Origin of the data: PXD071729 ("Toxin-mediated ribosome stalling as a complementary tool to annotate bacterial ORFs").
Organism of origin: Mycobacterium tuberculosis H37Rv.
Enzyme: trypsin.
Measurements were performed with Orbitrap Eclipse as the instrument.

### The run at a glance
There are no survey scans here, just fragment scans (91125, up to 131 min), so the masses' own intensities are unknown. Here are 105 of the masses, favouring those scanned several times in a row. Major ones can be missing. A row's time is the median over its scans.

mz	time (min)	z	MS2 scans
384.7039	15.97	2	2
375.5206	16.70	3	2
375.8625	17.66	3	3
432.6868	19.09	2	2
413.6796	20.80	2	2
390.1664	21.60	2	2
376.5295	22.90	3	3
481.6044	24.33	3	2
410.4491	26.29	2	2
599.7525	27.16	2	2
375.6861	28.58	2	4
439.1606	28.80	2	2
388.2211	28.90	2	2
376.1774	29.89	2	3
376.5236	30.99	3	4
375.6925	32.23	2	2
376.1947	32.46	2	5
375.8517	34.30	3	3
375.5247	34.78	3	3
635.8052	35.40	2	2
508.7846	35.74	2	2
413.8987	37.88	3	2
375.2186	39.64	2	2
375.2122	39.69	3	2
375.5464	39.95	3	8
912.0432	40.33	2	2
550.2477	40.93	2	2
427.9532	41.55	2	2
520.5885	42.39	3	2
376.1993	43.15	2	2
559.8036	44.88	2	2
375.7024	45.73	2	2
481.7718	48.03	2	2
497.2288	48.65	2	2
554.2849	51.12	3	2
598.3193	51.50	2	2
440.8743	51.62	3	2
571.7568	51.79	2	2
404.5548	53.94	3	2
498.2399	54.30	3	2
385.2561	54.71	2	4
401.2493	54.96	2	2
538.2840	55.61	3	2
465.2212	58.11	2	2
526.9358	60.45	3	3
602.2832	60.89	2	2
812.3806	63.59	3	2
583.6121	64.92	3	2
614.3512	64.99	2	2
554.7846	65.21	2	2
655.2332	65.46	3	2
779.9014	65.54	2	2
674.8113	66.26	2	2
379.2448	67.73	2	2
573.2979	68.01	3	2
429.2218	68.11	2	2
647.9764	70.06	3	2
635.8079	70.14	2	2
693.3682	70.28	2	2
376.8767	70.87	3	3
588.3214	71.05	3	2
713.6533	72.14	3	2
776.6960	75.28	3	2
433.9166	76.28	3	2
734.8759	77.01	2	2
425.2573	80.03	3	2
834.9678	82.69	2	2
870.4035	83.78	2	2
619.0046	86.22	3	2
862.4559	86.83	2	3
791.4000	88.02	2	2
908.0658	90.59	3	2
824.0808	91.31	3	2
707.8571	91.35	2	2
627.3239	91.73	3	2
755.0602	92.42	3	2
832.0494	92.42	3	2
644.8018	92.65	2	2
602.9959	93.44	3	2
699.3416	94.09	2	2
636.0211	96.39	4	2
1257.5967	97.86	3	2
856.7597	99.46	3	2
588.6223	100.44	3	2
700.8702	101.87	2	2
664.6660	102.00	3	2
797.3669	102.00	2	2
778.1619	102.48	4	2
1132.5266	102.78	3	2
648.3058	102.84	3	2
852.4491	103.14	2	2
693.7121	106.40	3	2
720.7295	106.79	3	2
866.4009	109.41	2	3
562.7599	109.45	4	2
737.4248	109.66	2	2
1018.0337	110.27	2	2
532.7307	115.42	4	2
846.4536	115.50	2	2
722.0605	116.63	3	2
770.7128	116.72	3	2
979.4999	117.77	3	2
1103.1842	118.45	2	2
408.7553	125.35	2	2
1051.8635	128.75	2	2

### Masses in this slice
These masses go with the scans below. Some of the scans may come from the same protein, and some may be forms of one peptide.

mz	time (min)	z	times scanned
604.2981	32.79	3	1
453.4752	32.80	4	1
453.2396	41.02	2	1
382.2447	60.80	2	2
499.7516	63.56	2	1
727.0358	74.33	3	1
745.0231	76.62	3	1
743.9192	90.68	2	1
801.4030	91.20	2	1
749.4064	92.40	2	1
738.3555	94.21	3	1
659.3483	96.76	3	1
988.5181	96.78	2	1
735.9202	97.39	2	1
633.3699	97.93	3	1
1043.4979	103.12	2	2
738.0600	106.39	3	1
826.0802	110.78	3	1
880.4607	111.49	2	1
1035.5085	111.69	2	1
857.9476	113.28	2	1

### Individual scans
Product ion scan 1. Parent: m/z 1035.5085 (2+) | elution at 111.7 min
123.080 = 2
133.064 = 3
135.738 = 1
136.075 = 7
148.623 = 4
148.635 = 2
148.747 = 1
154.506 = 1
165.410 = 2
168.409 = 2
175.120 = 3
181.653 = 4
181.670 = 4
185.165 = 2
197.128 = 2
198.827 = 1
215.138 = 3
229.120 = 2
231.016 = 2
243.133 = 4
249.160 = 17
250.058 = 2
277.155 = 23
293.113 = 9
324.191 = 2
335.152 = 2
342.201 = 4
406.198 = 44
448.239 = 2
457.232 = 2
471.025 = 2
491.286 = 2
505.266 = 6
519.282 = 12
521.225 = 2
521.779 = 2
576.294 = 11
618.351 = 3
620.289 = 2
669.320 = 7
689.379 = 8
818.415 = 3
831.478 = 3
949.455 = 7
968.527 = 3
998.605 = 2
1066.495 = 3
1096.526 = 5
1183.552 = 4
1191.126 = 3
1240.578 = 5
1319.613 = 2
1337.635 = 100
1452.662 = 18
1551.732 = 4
Fragment annotation: imm(Y) at 136.075, y1 at 175.120, internal EL-CO at 215.138, internal EL at 243.133, a2 at 249.160, b2 at 277.155, internal YE at 293.113, internal ELV-H2O at 324.191, y2 at 335.152, internal ELV at 342.201, b3 at 406.198, y3 at 448.239, internal ELVD at 457.232, a4 at 491.286, internal YELV at 505.266, b4 at 519.282, y5 at 576.294, b5 at 618.351, y12++ at 669.320, y6 at 689.379, y7 at 818.415, y8 at 949.455, y9 at 1096.526, y10 at 1183.552, y11 at 1240.578, y12-H2O at 1319.613, y12 at 1337.635, y13 at 1452.662, b14 at 1551.732
Best hit: IYELVDPGSFMEIGALC[+57.0215]R
Chance of being right: 99%
From: Biotin-dependent long chain acyl-coenzyme A carboxylase beta4 subunit (accD4, O53578)

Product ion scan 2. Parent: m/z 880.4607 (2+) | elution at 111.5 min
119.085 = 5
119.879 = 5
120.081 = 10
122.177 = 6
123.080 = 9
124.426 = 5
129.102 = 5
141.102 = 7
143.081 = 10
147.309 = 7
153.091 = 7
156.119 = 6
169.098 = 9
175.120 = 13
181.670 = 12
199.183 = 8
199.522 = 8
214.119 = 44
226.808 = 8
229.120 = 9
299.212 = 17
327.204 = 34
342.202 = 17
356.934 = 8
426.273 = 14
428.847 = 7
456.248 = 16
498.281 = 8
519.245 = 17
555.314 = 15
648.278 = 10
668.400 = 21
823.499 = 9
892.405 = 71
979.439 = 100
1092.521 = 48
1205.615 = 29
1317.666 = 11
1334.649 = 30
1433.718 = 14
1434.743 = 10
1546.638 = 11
Fragment annotation: imm(F) at 120.081, y1-H2O at 129.102, b2 at 143.081, b3 at 214.119, internal VE at 229.120, b4 at 327.204, internal LVE at 342.202, b5 at 426.273, y5 at 519.245, b6 at 555.314, y6 at 648.278, b7 at 668.400, y8 at 892.405, y9 at 979.439, y10 at 1092.521, y11 at 1205.615, y12 at 1334.649, y13 at 1433.718
Best hit: AAALVELLSPFEADEGK
Chance of being right: 99%
From: Acyl-coenzyme A thioesterase THEM4 (Rv0356c, O06307)

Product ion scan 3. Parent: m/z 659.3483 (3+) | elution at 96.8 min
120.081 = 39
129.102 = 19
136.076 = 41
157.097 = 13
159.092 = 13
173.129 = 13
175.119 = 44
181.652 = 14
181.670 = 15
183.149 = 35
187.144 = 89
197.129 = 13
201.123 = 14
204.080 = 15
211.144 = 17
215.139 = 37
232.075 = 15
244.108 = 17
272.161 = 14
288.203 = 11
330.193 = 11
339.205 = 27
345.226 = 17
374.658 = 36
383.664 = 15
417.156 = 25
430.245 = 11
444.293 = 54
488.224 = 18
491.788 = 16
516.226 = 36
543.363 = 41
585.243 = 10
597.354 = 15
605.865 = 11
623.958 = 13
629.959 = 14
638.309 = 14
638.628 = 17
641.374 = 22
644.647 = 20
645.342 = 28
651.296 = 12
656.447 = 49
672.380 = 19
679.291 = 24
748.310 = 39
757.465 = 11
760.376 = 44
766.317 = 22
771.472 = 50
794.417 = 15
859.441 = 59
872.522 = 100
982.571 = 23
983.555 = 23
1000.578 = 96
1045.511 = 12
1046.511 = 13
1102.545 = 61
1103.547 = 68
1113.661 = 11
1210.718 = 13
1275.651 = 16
Fragment annotation: imm(Y) at 136.076, y1 at 175.119, internal PI-CO at 183.149, a2 at 204.080, internal PI at 211.144, b2 at 232.075, internal PIQ at 339.205, y3 at 345.226, b5 at 417.156, y4 at 444.293, y9-H2O++ at 491.788, b6 at 516.226, y5 at 543.363, y11-NH3++ at 597.354, y11++ at 605.865, a7 at 651.296, y6 at 656.447, b7 at 679.291, b8-H2O at 748.310, b8 at 766.317, y7 at 771.472, y8 at 872.522, y9-H2O at 982.571, y9-NH3 at 983.555, y9 at 1000.578, y10 at 1113.661, y11 at 1210.718
Best hit: C[+57.0215]AGGAVYSPIQTDLVVAVR
Chance of being right: 99%
From: Biotin-dependent long chain acyl-coenzyme A carboxylase beta4 subunit (accD4, O53578)

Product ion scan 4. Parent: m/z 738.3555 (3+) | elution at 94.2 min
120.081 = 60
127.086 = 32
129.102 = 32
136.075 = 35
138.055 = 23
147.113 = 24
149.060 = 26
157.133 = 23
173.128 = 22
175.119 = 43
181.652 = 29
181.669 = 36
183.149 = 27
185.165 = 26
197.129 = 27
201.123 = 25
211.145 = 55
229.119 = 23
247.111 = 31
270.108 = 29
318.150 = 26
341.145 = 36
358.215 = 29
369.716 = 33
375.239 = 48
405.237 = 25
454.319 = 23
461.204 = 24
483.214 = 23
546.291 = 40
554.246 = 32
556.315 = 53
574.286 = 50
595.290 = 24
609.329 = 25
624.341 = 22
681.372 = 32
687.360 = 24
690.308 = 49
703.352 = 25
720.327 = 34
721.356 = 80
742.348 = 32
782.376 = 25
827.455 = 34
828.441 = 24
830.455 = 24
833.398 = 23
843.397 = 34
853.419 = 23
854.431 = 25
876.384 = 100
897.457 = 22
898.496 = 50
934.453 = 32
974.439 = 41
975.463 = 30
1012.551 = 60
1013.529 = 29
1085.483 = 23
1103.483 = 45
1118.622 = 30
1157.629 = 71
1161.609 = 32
Fragment annotation: y1 at 175.119, y6 at 690.308, y7 at 876.384, b9 at 897.457, y8 at 975.463
Best hit: LQDLAVAADPGDAVWDEAAER isolated at M+1
Chance of being right: 75%
From: Acyl-coenzyme A thioesterase THEM4 (Rv0356c, O06307), if the peptide is right

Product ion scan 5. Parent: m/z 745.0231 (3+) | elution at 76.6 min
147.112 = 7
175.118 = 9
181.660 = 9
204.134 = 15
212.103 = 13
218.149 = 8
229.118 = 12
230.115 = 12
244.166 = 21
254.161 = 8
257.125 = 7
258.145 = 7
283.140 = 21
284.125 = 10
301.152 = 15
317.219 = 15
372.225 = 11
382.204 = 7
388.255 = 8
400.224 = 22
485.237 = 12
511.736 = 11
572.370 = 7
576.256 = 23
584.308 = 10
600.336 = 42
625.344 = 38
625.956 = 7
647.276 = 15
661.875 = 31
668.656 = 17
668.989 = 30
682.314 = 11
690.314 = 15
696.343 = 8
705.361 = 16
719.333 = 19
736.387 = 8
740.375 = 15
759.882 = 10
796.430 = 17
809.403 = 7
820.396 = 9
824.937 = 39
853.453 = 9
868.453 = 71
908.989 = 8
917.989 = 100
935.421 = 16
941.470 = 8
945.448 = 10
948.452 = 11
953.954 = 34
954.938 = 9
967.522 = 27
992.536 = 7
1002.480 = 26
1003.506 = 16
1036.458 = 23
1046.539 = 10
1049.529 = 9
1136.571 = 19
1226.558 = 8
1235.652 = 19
Fragment annotation: y1 at 175.118, b3-H2O at 212.103, b3 at 230.115, internal PDA at 284.125, y3 at 400.224, y6 at 625.344, y18+++ at 668.656, y18+++ isotope at 668.989, y12++ at 682.314, b8-H2O at 705.361, y7 at 740.375, y8 at 853.453, y17-NH3++ at 945.448, y17++ at 953.954, y18++ at 1002.480, y11 at 1226.558
Best hit: AGTPPDALFHDEEIDGPAPQR
Chance of being right: 90%
From: Conserved protein (Rv3256c, O05899)
Probable second peptide in the scan: VEAGQVIADGPC[+57.0215]TDDGEMALGK, 3+, precursor 745.01. Ions: y1 at 147.112, y2 at 204.134, b2 at 229.118, y3 at 317.219, y4 at 388.255, b5 at 485.237, b6 at 584.308, y9 at 935.421, y10 at 1036.458

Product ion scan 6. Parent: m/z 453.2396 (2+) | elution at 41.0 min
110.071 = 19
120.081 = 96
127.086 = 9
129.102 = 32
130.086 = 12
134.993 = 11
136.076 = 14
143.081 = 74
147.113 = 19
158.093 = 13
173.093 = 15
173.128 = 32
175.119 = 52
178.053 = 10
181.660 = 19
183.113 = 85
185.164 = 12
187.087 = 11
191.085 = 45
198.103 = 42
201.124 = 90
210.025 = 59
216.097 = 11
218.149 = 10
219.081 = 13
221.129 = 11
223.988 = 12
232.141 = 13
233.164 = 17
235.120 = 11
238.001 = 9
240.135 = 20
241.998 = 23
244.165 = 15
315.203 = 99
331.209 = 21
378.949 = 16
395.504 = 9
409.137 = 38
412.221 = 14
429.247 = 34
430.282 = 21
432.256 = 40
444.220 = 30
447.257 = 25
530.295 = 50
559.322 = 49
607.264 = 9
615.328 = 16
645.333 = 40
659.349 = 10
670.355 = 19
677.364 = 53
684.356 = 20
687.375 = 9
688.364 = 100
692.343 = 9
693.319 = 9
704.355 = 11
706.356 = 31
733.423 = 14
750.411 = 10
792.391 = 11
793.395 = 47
Fragment annotation: imm(F) at 120.081, y1-H2O at 129.102, y1-NH3 at 130.086, y1 at 147.113, a2 at 201.124, y2 at 218.149, y3 at 315.203, y4-NH3 at 412.221, y4 at 429.247, y5 at 530.295, y6-H2O at 659.349, y6 at 677.364
Best hit: EVFTNPAK
Chance of being right: 99%
From: Conserved protein (Rv3256c, O05899)

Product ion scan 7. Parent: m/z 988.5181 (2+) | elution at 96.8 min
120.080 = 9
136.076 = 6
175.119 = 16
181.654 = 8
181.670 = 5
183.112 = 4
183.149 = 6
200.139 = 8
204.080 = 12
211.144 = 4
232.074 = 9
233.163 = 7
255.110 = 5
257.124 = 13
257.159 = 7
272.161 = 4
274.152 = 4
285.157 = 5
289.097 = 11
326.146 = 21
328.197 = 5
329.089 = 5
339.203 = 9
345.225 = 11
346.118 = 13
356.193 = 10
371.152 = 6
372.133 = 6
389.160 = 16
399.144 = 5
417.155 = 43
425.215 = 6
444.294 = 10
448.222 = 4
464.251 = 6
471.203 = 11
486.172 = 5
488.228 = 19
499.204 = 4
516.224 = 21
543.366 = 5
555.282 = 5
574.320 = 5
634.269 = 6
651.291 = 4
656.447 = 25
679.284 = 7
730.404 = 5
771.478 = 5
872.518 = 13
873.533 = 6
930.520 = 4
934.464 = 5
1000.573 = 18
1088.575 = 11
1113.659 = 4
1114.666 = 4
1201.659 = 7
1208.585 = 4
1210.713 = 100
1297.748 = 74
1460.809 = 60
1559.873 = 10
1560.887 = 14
The same neutral mass as scan 3, in a different charge state and at about the same time. Shared peaks include that scan's y4, y5, y6, y7, y8, y9, y10 and y11.
Fragment annotation: imm(Y) at 136.076, y1 at 175.119, internal PI-CO at 183.149, a2 at 204.080, internal PI at 211.144, b2 at 232.074, internal AGGA at 257.124, y2-NH3 at 257.159, internal GGAV at 285.157, b3 at 289.097, y3-NH3 at 328.197, internal PIQ at 339.203, y3 at 345.225, b4 at 346.118, a5 at 389.160, b5-H2O at 399.144, b5 at 417.155, y4 at 444.294, a6 at 488.228, b6 at 516.224, y5 at 543.366, a7 at 651.291, y6 at 656.447, b7 at 679.284, y7 at 771.478, y8 at 872.518, y9 at 1000.573, y10 at 1113.659, y10 isotope at 1114.666, y11 at 1210.713, y12 at 1297.748, y13 at 1460.809, y14 at 1559.873, y14 isotope at 1560.887
Best hit: C[+57.0215]AGGAVYSPIQTDLVVAVR
Chance of being right: 99%
From: Biotin-dependent long chain acyl-coenzyme A carboxylase beta4 subunit (accD4, O53578)

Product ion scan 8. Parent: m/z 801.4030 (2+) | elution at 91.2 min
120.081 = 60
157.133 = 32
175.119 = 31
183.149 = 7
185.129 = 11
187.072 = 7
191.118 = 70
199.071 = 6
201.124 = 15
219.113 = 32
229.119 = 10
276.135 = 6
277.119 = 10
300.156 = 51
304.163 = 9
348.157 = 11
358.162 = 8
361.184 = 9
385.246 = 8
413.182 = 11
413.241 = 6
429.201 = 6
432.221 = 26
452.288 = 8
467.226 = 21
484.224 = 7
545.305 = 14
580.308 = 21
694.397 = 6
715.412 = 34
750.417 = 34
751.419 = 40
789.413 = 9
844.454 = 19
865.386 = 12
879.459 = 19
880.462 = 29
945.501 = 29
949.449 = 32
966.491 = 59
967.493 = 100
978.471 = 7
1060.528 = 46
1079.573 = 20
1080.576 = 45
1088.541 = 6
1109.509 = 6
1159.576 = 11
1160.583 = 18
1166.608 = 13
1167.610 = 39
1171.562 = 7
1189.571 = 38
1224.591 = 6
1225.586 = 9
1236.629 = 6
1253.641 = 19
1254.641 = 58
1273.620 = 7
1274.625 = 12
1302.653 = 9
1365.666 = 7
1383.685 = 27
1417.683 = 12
Fragment annotation: a2 at 157.133, y1 at 175.119, b2 at 185.129, b3 at 300.156, internal DLE at 358.162, y3 at 361.184, a4 at 385.246, b4 at 413.241, y4 at 432.221, y5 at 545.305, y7 at 715.412, y8 at 844.454, y9 at 945.501, y10 at 1060.528, y11-H2O at 1171.562, y11 at 1189.571, y12 at 1302.653, y13 at 1417.683
Best hit: AIDLEDTEGLIAADR
Chance of being right: 99%
From: Conserved protein (Rv3256c, O05899)

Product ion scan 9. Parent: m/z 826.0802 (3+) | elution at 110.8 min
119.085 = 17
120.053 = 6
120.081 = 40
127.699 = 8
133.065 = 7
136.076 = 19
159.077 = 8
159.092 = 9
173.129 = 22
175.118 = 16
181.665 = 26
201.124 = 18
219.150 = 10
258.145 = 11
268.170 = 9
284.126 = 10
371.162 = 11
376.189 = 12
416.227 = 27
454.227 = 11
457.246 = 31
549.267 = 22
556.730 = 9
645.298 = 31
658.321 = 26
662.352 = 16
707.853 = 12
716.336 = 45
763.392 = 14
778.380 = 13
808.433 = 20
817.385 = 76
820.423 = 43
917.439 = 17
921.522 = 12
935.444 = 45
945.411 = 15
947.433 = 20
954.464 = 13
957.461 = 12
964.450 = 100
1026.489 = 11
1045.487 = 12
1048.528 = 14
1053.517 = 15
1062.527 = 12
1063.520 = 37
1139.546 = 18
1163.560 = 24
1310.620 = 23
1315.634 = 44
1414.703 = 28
Fragment annotation: imm(F) at 120.081, b2 at 159.077, y1 at 175.118, internal PGE at 284.126, internal IFD at 376.189, y5 at 549.267, y6 at 662.352, y7 at 763.392, y8 at 820.423, y9-H2O at 917.439, y9 at 935.444, b10 at 954.464, y10 at 1048.528, b11 at 1053.517, y11 at 1163.560, y12 at 1310.620
Best hit: ASSPGESPQLVIFDLDGTLTDSAR
Chance of being right: 99%
From: Tyrosine-protein kinase PtkA (ptkA, P9WPI9)

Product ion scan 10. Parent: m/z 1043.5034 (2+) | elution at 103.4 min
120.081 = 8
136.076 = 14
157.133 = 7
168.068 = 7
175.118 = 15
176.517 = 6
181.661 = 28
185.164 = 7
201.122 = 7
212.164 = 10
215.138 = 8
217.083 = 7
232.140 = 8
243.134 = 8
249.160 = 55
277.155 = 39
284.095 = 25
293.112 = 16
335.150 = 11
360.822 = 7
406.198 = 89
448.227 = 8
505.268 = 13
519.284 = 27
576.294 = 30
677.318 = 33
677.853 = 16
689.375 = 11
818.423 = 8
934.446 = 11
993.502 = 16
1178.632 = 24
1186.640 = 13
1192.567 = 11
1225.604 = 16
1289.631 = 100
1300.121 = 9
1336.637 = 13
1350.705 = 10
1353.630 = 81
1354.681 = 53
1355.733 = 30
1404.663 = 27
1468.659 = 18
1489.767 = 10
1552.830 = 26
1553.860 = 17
Against scan 1, this peptide measures about 15.99 Da heavier. Shared peaks include scan 1's b2, b3, b4, y1, y2, y5, y6 and y7. Moved by the same mass, divided by the ion's charge: that scan's y12 to 1353.630, y12++ to 677.318, y13 to 1468.659.
Fragment annotation: imm(F) at 120.081, imm(Y) at 136.076, y1 at 175.118, internal EL-CO at 215.138, internal EL at 243.134, a2 at 249.160, b2 at 277.155, internal YE at 293.112, y2 at 335.150, b3 at 406.198, internal YELV at 505.268, b4 at 519.284, y5 at 576.294, y12++ at 677.318, y6 at 689.375, y7 at 818.423, y12-CH4SO at 1289.631, y12 at 1353.630, y13-CH4SO at 1404.663, y13 at 1468.659
Best hit: IYELVDPGSFM[+15.9949]EIGALC[+57.0215]R
Chance of being right: 99%
From: Biotin-dependent long chain acyl-coenzyme A carboxylase beta4 subunit (accD4, O53578)

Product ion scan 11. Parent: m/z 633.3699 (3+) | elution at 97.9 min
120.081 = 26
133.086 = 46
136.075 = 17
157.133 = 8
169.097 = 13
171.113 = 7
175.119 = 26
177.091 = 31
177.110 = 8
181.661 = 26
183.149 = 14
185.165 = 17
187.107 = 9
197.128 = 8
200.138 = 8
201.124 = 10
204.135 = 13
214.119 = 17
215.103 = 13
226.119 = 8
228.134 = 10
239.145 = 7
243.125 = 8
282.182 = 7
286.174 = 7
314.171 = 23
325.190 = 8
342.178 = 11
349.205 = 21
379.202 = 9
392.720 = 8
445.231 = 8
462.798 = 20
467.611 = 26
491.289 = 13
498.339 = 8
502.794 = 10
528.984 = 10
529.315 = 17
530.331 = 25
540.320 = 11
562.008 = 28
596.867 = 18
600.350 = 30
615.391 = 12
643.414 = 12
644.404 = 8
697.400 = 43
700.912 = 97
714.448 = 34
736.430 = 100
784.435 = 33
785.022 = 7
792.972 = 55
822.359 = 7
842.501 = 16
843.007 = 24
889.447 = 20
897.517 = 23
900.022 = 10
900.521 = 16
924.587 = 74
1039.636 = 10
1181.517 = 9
Fragment annotation: y1 at 175.119, a2 at 187.107, b2 at 215.103, a3 at 286.174, b3 at 314.171, y14+++ at 528.984, y14+++ isotope at 529.315, y9++ at 540.320, y15+++ at 562.008, y10++ at 596.867, y16+++ at 600.350, y12++ at 700.912, y13++ at 736.430, y14++ at 792.972, y15++ at 842.501, y15++ isotope at 843.007, y16++ at 900.022, y16++ isotope at 900.521
Best hit: VDVLAHALAQLRPLPER
Chance of being right: 99%
From: Tyrosine-protein kinase PtkA (ptkA, P9WPI9)

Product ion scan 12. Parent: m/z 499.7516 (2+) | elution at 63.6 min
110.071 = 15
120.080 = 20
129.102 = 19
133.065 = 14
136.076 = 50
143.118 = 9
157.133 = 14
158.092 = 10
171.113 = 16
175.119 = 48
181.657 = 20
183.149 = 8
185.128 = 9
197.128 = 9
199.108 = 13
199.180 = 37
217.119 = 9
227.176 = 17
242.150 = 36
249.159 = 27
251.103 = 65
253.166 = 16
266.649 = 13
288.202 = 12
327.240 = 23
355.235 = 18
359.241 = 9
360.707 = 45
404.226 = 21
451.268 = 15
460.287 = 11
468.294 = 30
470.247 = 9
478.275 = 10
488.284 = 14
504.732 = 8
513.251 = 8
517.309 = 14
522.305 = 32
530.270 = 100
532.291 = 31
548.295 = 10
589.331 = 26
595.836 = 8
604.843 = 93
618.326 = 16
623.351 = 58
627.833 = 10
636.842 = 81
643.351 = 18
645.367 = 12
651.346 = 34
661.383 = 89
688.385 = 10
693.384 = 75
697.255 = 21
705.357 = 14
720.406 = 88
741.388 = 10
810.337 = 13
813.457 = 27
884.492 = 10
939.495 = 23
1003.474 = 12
Fragment annotation: imm(Y) at 136.076, y1-NH3 at 158.092, y1 at 175.119, a2 at 251.103, y2 at 288.202, y6++ at 360.707, y3 at 451.268, y4 at 522.305, y5 at 623.351, y6 at 720.406
Best hit: DYPTAYLR
Chance of being right: 99%
From: Possible hydrolase (Rv3591c, I6YGL1)

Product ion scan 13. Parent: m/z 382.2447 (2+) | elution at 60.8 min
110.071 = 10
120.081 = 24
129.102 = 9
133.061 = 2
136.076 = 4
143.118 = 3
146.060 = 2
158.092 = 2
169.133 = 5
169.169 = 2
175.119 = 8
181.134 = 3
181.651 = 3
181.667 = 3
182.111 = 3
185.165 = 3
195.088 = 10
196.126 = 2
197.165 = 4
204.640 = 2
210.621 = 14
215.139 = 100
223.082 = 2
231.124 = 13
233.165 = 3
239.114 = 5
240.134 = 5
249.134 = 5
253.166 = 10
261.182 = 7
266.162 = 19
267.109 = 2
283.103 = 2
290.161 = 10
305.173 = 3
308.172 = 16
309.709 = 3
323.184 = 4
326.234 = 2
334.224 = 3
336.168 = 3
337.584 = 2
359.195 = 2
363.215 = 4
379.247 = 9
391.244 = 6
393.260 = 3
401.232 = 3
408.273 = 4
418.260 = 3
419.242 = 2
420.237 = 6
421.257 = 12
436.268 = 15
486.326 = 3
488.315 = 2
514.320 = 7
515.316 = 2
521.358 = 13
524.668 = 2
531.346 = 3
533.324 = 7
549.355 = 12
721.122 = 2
Fragment annotation: imm(H) at 110.071, y2 at 215.139, b2-NH3 at 249.134, b2 at 266.162, b3-H2O at 305.173, internal HGL at 308.172, b3 at 323.184, a4 at 408.273, b4-H2O at 418.260, b4-NH3 at 419.242, internal HGLI at 421.257, b4 at 436.268, a5 at 521.358, b5-H2O at 531.346, b5 at 549.355
Best hit: KHGLIPV
Chance of being right: 95%
From: Biotin-dependent long chain acyl-coenzyme A carboxylase beta4 subunit (accD4, O53578)

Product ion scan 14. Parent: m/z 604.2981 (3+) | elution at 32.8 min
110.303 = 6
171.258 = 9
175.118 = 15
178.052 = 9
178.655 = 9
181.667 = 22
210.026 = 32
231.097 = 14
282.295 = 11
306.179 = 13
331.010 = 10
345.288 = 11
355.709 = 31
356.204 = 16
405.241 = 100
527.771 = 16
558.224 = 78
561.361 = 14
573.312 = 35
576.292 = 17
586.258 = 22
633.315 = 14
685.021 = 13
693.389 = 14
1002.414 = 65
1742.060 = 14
Fragment annotation: y1 at 175.118, y6++ at 355.709, y7++ at 405.241, y11++ at 633.315, b10 at 1002.414
Best hit: SSGSARPDEDVPAPNRR
Chance of being right: 90%
From: HTH-type transcriptional activator FasR (fasR, O05858)

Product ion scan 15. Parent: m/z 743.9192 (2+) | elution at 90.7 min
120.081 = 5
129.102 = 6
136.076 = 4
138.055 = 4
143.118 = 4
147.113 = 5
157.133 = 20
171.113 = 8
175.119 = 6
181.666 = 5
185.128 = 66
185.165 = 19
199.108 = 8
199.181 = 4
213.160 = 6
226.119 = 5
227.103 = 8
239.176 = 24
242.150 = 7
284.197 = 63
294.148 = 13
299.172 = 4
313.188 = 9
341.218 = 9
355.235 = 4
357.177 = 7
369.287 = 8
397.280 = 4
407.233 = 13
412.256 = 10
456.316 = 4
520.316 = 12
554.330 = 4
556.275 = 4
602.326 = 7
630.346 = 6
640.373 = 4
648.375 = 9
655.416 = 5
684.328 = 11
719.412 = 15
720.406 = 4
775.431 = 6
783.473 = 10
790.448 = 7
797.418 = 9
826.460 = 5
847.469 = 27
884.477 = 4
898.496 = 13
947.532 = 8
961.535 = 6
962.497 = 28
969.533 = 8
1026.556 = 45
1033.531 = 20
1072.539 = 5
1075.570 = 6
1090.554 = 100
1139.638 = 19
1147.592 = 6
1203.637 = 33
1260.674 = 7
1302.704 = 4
Fragment annotation: y1-H2O at 129.102, internal AV-CO at 143.118, y1 at 147.113, a2 at 157.133, internal AV at 171.113, b2 at 185.128, internal VI-CO at 185.165, internal VI at 213.160, internal QL at 242.150, b3 at 284.197, y2 at 294.148, internal AQL at 313.188, internal AVIG at 341.218, internal QLL at 355.235, internal IGAD at 357.177, a4 at 369.287, b4 at 397.280, y3 at 407.233, y4-CH4SO at 456.316, y4 at 520.316, y12++ at 602.326, y5 at 648.375, y6-CH4SO at 655.416, y6 at 719.412, y8-CH4SO at 783.473, y7 at 790.448, y8 at 847.469, y9-CH4SO at 898.496, y9 at 962.497, y10-CH4SO at 969.533, y11-CH4SO at 1026.556, y10 at 1033.531, y11-H2O at 1072.539, y11 at 1090.554, y12-CH4SO at 1139.638, y12 at 1203.637, y13 at 1302.704
Best hit: IAVIGADGAAQLLM[+15.9949]K
Chance of being right: 99%
From: Biotin-dependent long chain acyl-coenzyme A carboxylase beta4 subunit (accD4, O53578)

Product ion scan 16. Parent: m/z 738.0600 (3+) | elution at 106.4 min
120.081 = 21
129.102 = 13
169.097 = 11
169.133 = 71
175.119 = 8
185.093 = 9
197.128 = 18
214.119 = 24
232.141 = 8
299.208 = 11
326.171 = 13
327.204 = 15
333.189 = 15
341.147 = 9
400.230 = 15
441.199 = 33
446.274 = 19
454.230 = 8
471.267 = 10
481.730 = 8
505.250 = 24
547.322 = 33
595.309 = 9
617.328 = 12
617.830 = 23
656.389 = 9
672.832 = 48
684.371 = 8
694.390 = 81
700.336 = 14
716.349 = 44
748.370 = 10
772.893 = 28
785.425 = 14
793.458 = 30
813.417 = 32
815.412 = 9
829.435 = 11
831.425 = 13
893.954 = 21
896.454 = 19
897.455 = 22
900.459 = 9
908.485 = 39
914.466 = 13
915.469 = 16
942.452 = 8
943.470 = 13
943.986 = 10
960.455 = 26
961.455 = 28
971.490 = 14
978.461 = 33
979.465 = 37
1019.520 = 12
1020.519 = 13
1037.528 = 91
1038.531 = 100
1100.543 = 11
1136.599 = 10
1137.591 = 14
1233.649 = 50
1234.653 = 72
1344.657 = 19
Compared with scan 2, this peptide measures about 452.25 Da heavier. The peaks in common include scan 2's b3 and b4. Moved by the same mass: scan 2's y5 to 971.490 (y10 here), y6 to 1100.543 (y11 here), y8 to 1344.657 (y13 here).
Fragment annotation: imm(F) at 120.081, y1 at 175.119, b3 at 214.119, y2 at 232.141, a4 at 299.208, b4 at 327.204, y4 at 400.230, y5 at 471.267, y7 at 656.389, y13++ at 672.832, y14++ at 716.349, y15++ at 772.893, y8 at 785.425, y16++ at 829.435, y17++ at 893.954, y9 at 900.459, y10 at 971.490, b21++ at 1019.520, y11 at 1100.543, y13 at 1344.657
Best hit: AAALVELLSPFEADEGKAPAGR
Chance of being right: 99%
From: Acyl-coenzyme A thioesterase THEM4 (Rv0356c, O06307)

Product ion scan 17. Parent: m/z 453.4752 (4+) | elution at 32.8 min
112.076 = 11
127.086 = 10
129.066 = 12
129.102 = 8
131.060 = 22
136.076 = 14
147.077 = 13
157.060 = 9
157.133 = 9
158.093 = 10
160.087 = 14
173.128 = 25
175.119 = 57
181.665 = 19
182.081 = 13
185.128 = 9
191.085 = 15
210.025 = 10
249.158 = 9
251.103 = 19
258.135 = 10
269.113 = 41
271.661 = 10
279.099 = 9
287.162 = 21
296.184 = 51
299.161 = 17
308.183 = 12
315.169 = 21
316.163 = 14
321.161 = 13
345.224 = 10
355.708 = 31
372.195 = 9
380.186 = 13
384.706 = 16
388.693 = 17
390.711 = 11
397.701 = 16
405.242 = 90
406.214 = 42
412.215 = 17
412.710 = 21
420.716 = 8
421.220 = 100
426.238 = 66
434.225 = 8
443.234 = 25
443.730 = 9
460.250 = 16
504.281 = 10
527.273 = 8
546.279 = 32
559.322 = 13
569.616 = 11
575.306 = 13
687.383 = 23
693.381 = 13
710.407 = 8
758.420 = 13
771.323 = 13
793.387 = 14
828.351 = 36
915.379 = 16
Same neutral mass as scan 14, at another charge and at about the same time. Recurring here: scan 14's y1, y6++ and y7++.
Fragment annotation: a2 at 147.077, b2-H2O at 157.060, y1-NH3 at 158.093, y1 at 175.119, y4++ at 271.661, y6++ at 355.708, y7++ at 405.242, y9++ at 527.273, y15+++ at 546.279, y6-NH3 at 693.381, y6 at 710.407
Best hit: SSGSARPDEDVPAPNRR
Chance of being right: 90%
From: HTH-type transcriptional activator FasR (fasR, O05858)

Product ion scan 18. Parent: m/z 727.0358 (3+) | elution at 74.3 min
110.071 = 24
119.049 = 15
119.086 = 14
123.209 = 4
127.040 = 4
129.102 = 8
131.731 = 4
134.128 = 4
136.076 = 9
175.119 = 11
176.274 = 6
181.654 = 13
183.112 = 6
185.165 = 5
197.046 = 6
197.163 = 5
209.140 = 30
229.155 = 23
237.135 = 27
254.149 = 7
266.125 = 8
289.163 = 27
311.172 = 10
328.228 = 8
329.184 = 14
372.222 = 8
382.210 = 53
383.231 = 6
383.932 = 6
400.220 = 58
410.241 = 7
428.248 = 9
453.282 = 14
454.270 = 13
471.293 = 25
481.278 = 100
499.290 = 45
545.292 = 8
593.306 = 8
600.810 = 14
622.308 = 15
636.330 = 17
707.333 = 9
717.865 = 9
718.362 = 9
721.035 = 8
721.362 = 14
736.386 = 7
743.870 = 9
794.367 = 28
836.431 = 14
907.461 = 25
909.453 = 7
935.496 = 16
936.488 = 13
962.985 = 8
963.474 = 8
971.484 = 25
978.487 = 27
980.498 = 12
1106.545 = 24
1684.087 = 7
Fragment annotation: imm(H) at 110.071, y1 at 175.119, a2 at 209.140, b2 at 237.135, y2 at 289.163, internal QALS at 400.220, b5 at 593.306, b11++ at 600.810, y11++ at 622.308, b12++ at 636.330, y6 at 707.333, prec-NH3+++ at 721.035, b14++ at 736.386, y14++ at 743.870, y7 at 794.367, b8 at 836.431, y8 at 907.461, b9 at 935.496, y18-NH3++ at 962.985, y18++ at 971.484, y9 at 978.487, y10 at 1106.545
Best hit: HVENLVSGVHQALSTTTDNR isolated at M+1
Chance of being right: 99%
From: HTH-type transcriptional activator FasR (fasR, O05858)

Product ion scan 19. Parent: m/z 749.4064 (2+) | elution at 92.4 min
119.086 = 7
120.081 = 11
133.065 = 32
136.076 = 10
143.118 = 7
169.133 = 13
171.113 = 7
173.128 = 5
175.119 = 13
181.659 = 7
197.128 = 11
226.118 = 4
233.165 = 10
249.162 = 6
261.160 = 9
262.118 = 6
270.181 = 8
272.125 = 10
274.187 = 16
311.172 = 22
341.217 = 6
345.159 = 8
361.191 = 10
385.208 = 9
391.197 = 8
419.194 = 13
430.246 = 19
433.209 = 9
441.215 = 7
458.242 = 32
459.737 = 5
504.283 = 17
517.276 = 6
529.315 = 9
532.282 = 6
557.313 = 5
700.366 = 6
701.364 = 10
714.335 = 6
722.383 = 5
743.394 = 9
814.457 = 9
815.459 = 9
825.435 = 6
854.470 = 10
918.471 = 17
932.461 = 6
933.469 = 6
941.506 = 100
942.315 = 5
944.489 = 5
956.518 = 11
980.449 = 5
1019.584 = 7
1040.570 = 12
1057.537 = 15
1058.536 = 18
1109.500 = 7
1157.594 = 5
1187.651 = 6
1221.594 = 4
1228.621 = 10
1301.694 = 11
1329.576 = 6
Fragment annotation: imm(F) at 120.081, a2 at 169.133, y1 at 175.119, b2 at 197.128, y2 at 274.187, b3 at 311.172, internal VNF at 361.191, a4 at 430.246, b4-NH3 at 441.215, b4 at 458.242, y4 at 517.276, a5 at 529.315, b5 at 557.313, y8 at 941.506, y9 at 1040.570, y10 at 1187.651, y11 at 1301.694
Best hit: PVNFVPVIDQDVR
Chance of being right: 90%

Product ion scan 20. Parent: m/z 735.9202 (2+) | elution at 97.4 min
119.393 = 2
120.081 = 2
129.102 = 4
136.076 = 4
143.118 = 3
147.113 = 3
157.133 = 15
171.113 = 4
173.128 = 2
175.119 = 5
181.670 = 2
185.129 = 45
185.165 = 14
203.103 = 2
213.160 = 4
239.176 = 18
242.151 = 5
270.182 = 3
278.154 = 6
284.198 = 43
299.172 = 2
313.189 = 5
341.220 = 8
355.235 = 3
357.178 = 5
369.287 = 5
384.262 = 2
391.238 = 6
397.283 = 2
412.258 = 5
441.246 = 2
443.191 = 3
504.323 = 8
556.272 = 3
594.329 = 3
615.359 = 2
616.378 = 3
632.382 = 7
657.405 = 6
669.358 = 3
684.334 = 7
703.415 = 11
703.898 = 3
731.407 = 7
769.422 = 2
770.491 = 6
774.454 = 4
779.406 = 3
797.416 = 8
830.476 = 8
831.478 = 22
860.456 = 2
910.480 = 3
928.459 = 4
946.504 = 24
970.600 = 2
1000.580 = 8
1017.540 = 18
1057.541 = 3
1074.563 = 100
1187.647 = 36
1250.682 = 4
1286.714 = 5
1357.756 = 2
Relative to scan 15, the neutral mass is about 16.00 Da lighter. Shared peaks include scan 15's b2, b3, b4 and y1. Shifted by that mass: that scan's y2 to 278.154, y3 to 391.238, y4 to 504.323, y5 to 632.382, y6 to 703.415.
Fragment annotation: y1-H2O at 129.102, internal AV-CO at 143.118, y1 at 147.113, a2 at 157.133, internal AV at 171.113, b2 at 185.129, internal VI-CO at 185.165, internal VI at 213.160, internal QL at 242.151, internal VIG at 270.182, y2 at 278.154, b3 at 284.198, internal AQL at 313.189, internal AVIG at 341.220, internal QLL at 355.235, internal IGAD at 357.178, a4 at 369.287, y3 at 391.238, b4 at 397.283, y4 at 504.323, y12++ at 594.329, y5-NH3 at 615.359, y5 at 632.382, y6 at 703.415, y7 at 774.454, y8 at 831.478, y9 at 946.504, y10 at 1017.540, y11-NH3 at 1057.541, y11 at 1074.563, y12 at 1187.647, y13 at 1286.714, y14 at 1357.756
Best hit: IAVIGADGAAQLLMK
Chance of being right: 99%
From: Biotin-dependent long chain acyl-coenzyme A carboxylase beta4 subunit (accD4, O53578)
Probable second peptide in the scan: TESDGGTPLVSYGIVDTQLVR, 3+, precursor 736.38. Ions: y1 at 175.119, y5 at 616.378, y6 at 731.407, y7 at 830.476, y9 at 1000.580, y11 at 1250.682

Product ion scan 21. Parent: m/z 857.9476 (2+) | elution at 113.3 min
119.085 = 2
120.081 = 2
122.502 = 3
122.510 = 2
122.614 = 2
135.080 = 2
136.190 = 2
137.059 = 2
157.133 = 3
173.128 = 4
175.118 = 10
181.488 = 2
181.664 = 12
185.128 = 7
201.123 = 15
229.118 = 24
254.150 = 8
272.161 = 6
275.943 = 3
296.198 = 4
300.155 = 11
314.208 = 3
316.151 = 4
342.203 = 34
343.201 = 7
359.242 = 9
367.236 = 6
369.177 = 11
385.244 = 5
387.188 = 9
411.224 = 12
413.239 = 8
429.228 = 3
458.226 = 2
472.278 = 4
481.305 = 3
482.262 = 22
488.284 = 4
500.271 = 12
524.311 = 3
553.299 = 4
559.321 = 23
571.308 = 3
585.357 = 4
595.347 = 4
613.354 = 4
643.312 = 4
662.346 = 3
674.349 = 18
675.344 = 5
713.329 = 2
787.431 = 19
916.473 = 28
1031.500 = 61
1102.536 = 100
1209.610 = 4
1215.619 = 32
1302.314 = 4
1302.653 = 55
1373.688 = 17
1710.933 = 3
Fragment annotation: internal LA-CO at 157.133, y1 at 175.118, internal LA at 185.128, a2 at 201.123, b2 at 229.118, internal LAS-H2O at 254.150, internal LAS at 272.161, internal DLA at 300.155, a3 at 314.208, b3 at 342.203, y3 at 359.242, a4 at 385.244, internal DLAS at 387.188, b4 at 413.239, a5 at 472.278, b5-H2O at 482.262, y4 at 488.284, b5 at 500.271, y5 at 559.321, a6 at 585.357, b6-H2O at 595.347, b6 at 613.354, y12-NH3++ at 643.312, y6 at 674.349, y7 at 787.431, y8 at 916.473, y9 at 1031.500, y10 at 1102.536, y11 at 1215.619, y12 at 1302.653, y13 at 1373.688
Best hit: IDLASLADELDAEALR
Chance of being right: 99%
From: Conserved protein (Rv3256c, O05899)

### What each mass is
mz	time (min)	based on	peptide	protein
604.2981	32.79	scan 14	SSGSARPDEDVPAPNRR	fasR
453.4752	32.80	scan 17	SSGSARPDEDVPAPNRR	fasR
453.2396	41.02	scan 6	EVFTNPAK	Conserved protein (O05899)
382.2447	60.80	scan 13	KHGLIPV	accD4
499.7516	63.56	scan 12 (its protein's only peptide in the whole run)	DYPTAYLR	Possible hydrolase (I6YGL1) (rests on one peptide)
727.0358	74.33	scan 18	HVENLVSGVHQALSTTTDNR isolated at M+1	fasR
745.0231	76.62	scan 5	AGTPPDALFHDEEIDGPAPQR	Conserved protein (O05899)
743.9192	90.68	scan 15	IAVIGADGAAQLLM[+15.9949]K	accD4
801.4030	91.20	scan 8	AIDLEDTEGLIAADR	Conserved protein (O05899)
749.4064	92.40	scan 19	PVNFVPVIDQDVR	-
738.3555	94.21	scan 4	LQDLAVAADPGDAVWDEAAER isolated at M+1 (uncertain)	Acyl-coenzyme A thioesterase THEM4 (O06307), if the peptide is right
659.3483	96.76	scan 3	C[+57.0215]AGGAVYSPIQTDLVVAVR	accD4
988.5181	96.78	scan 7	C[+57.0215]AGGAVYSPIQTDLVVAVR	accD4
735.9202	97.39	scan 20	IAVIGADGAAQLLMK	accD4
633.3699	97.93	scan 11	VDVLAHALAQLRPLPER	ptkA
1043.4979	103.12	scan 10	IYELVDPGSFM[+15.9949]EIGALC[+57.0215]R	accD4
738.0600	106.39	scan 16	AAALVELLSPFEADEGKAPAGR	Acyl-coenzyme A thioesterase THEM4 (O06307)
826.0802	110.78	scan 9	ASSPGESPQLVIFDLDGTLTDSAR	ptkA
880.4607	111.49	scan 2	AAALVELLSPFEADEGK	Acyl-coenzyme A thioesterase THEM4 (O06307)
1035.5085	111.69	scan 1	IYELVDPGSFMEIGALC[+57.0215]R	accD4
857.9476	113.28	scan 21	IDLASLADELDAEALR	Conserved protein (O05899)

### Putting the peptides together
- Scans 1, 3, 7, 10, 13, 15 and 20: 4 peptides of Biotin-dependent long chain acyl-coenzyme A carboxylase beta4 subunit (accD4, O53578). These scans cover residues 49-66, 172-190, 433-447 and 516-522 of its 522 residues.
- Scans 2 and 16: 2 peptides of Acyl-coenzyme A thioesterase THEM4 (Rv0356c, O06307). These scans cover residues 64-85 of its 214 residues. Scan 4 may belong here too.
- Scans 5, 6, 8 and 21: 4 peptides of Conserved protein (Rv3256c, O05899). These scans cover residues 6-20, 181-196, 202-209 and 262-282 of its 346 residues.
- Scans 9 and 11: 2 peptides of Tyrosine-protein kinase PtkA (ptkA, P9WPI9). These scans cover residues 72-95 and 218-234 of its 291 residues.
- Scans 14, 17 and 18: 2 peptides of HTH-type transcriptional activator FasR (fasR, O05858). These scans cover residues 15-31 and 94-113 of its 228 residues.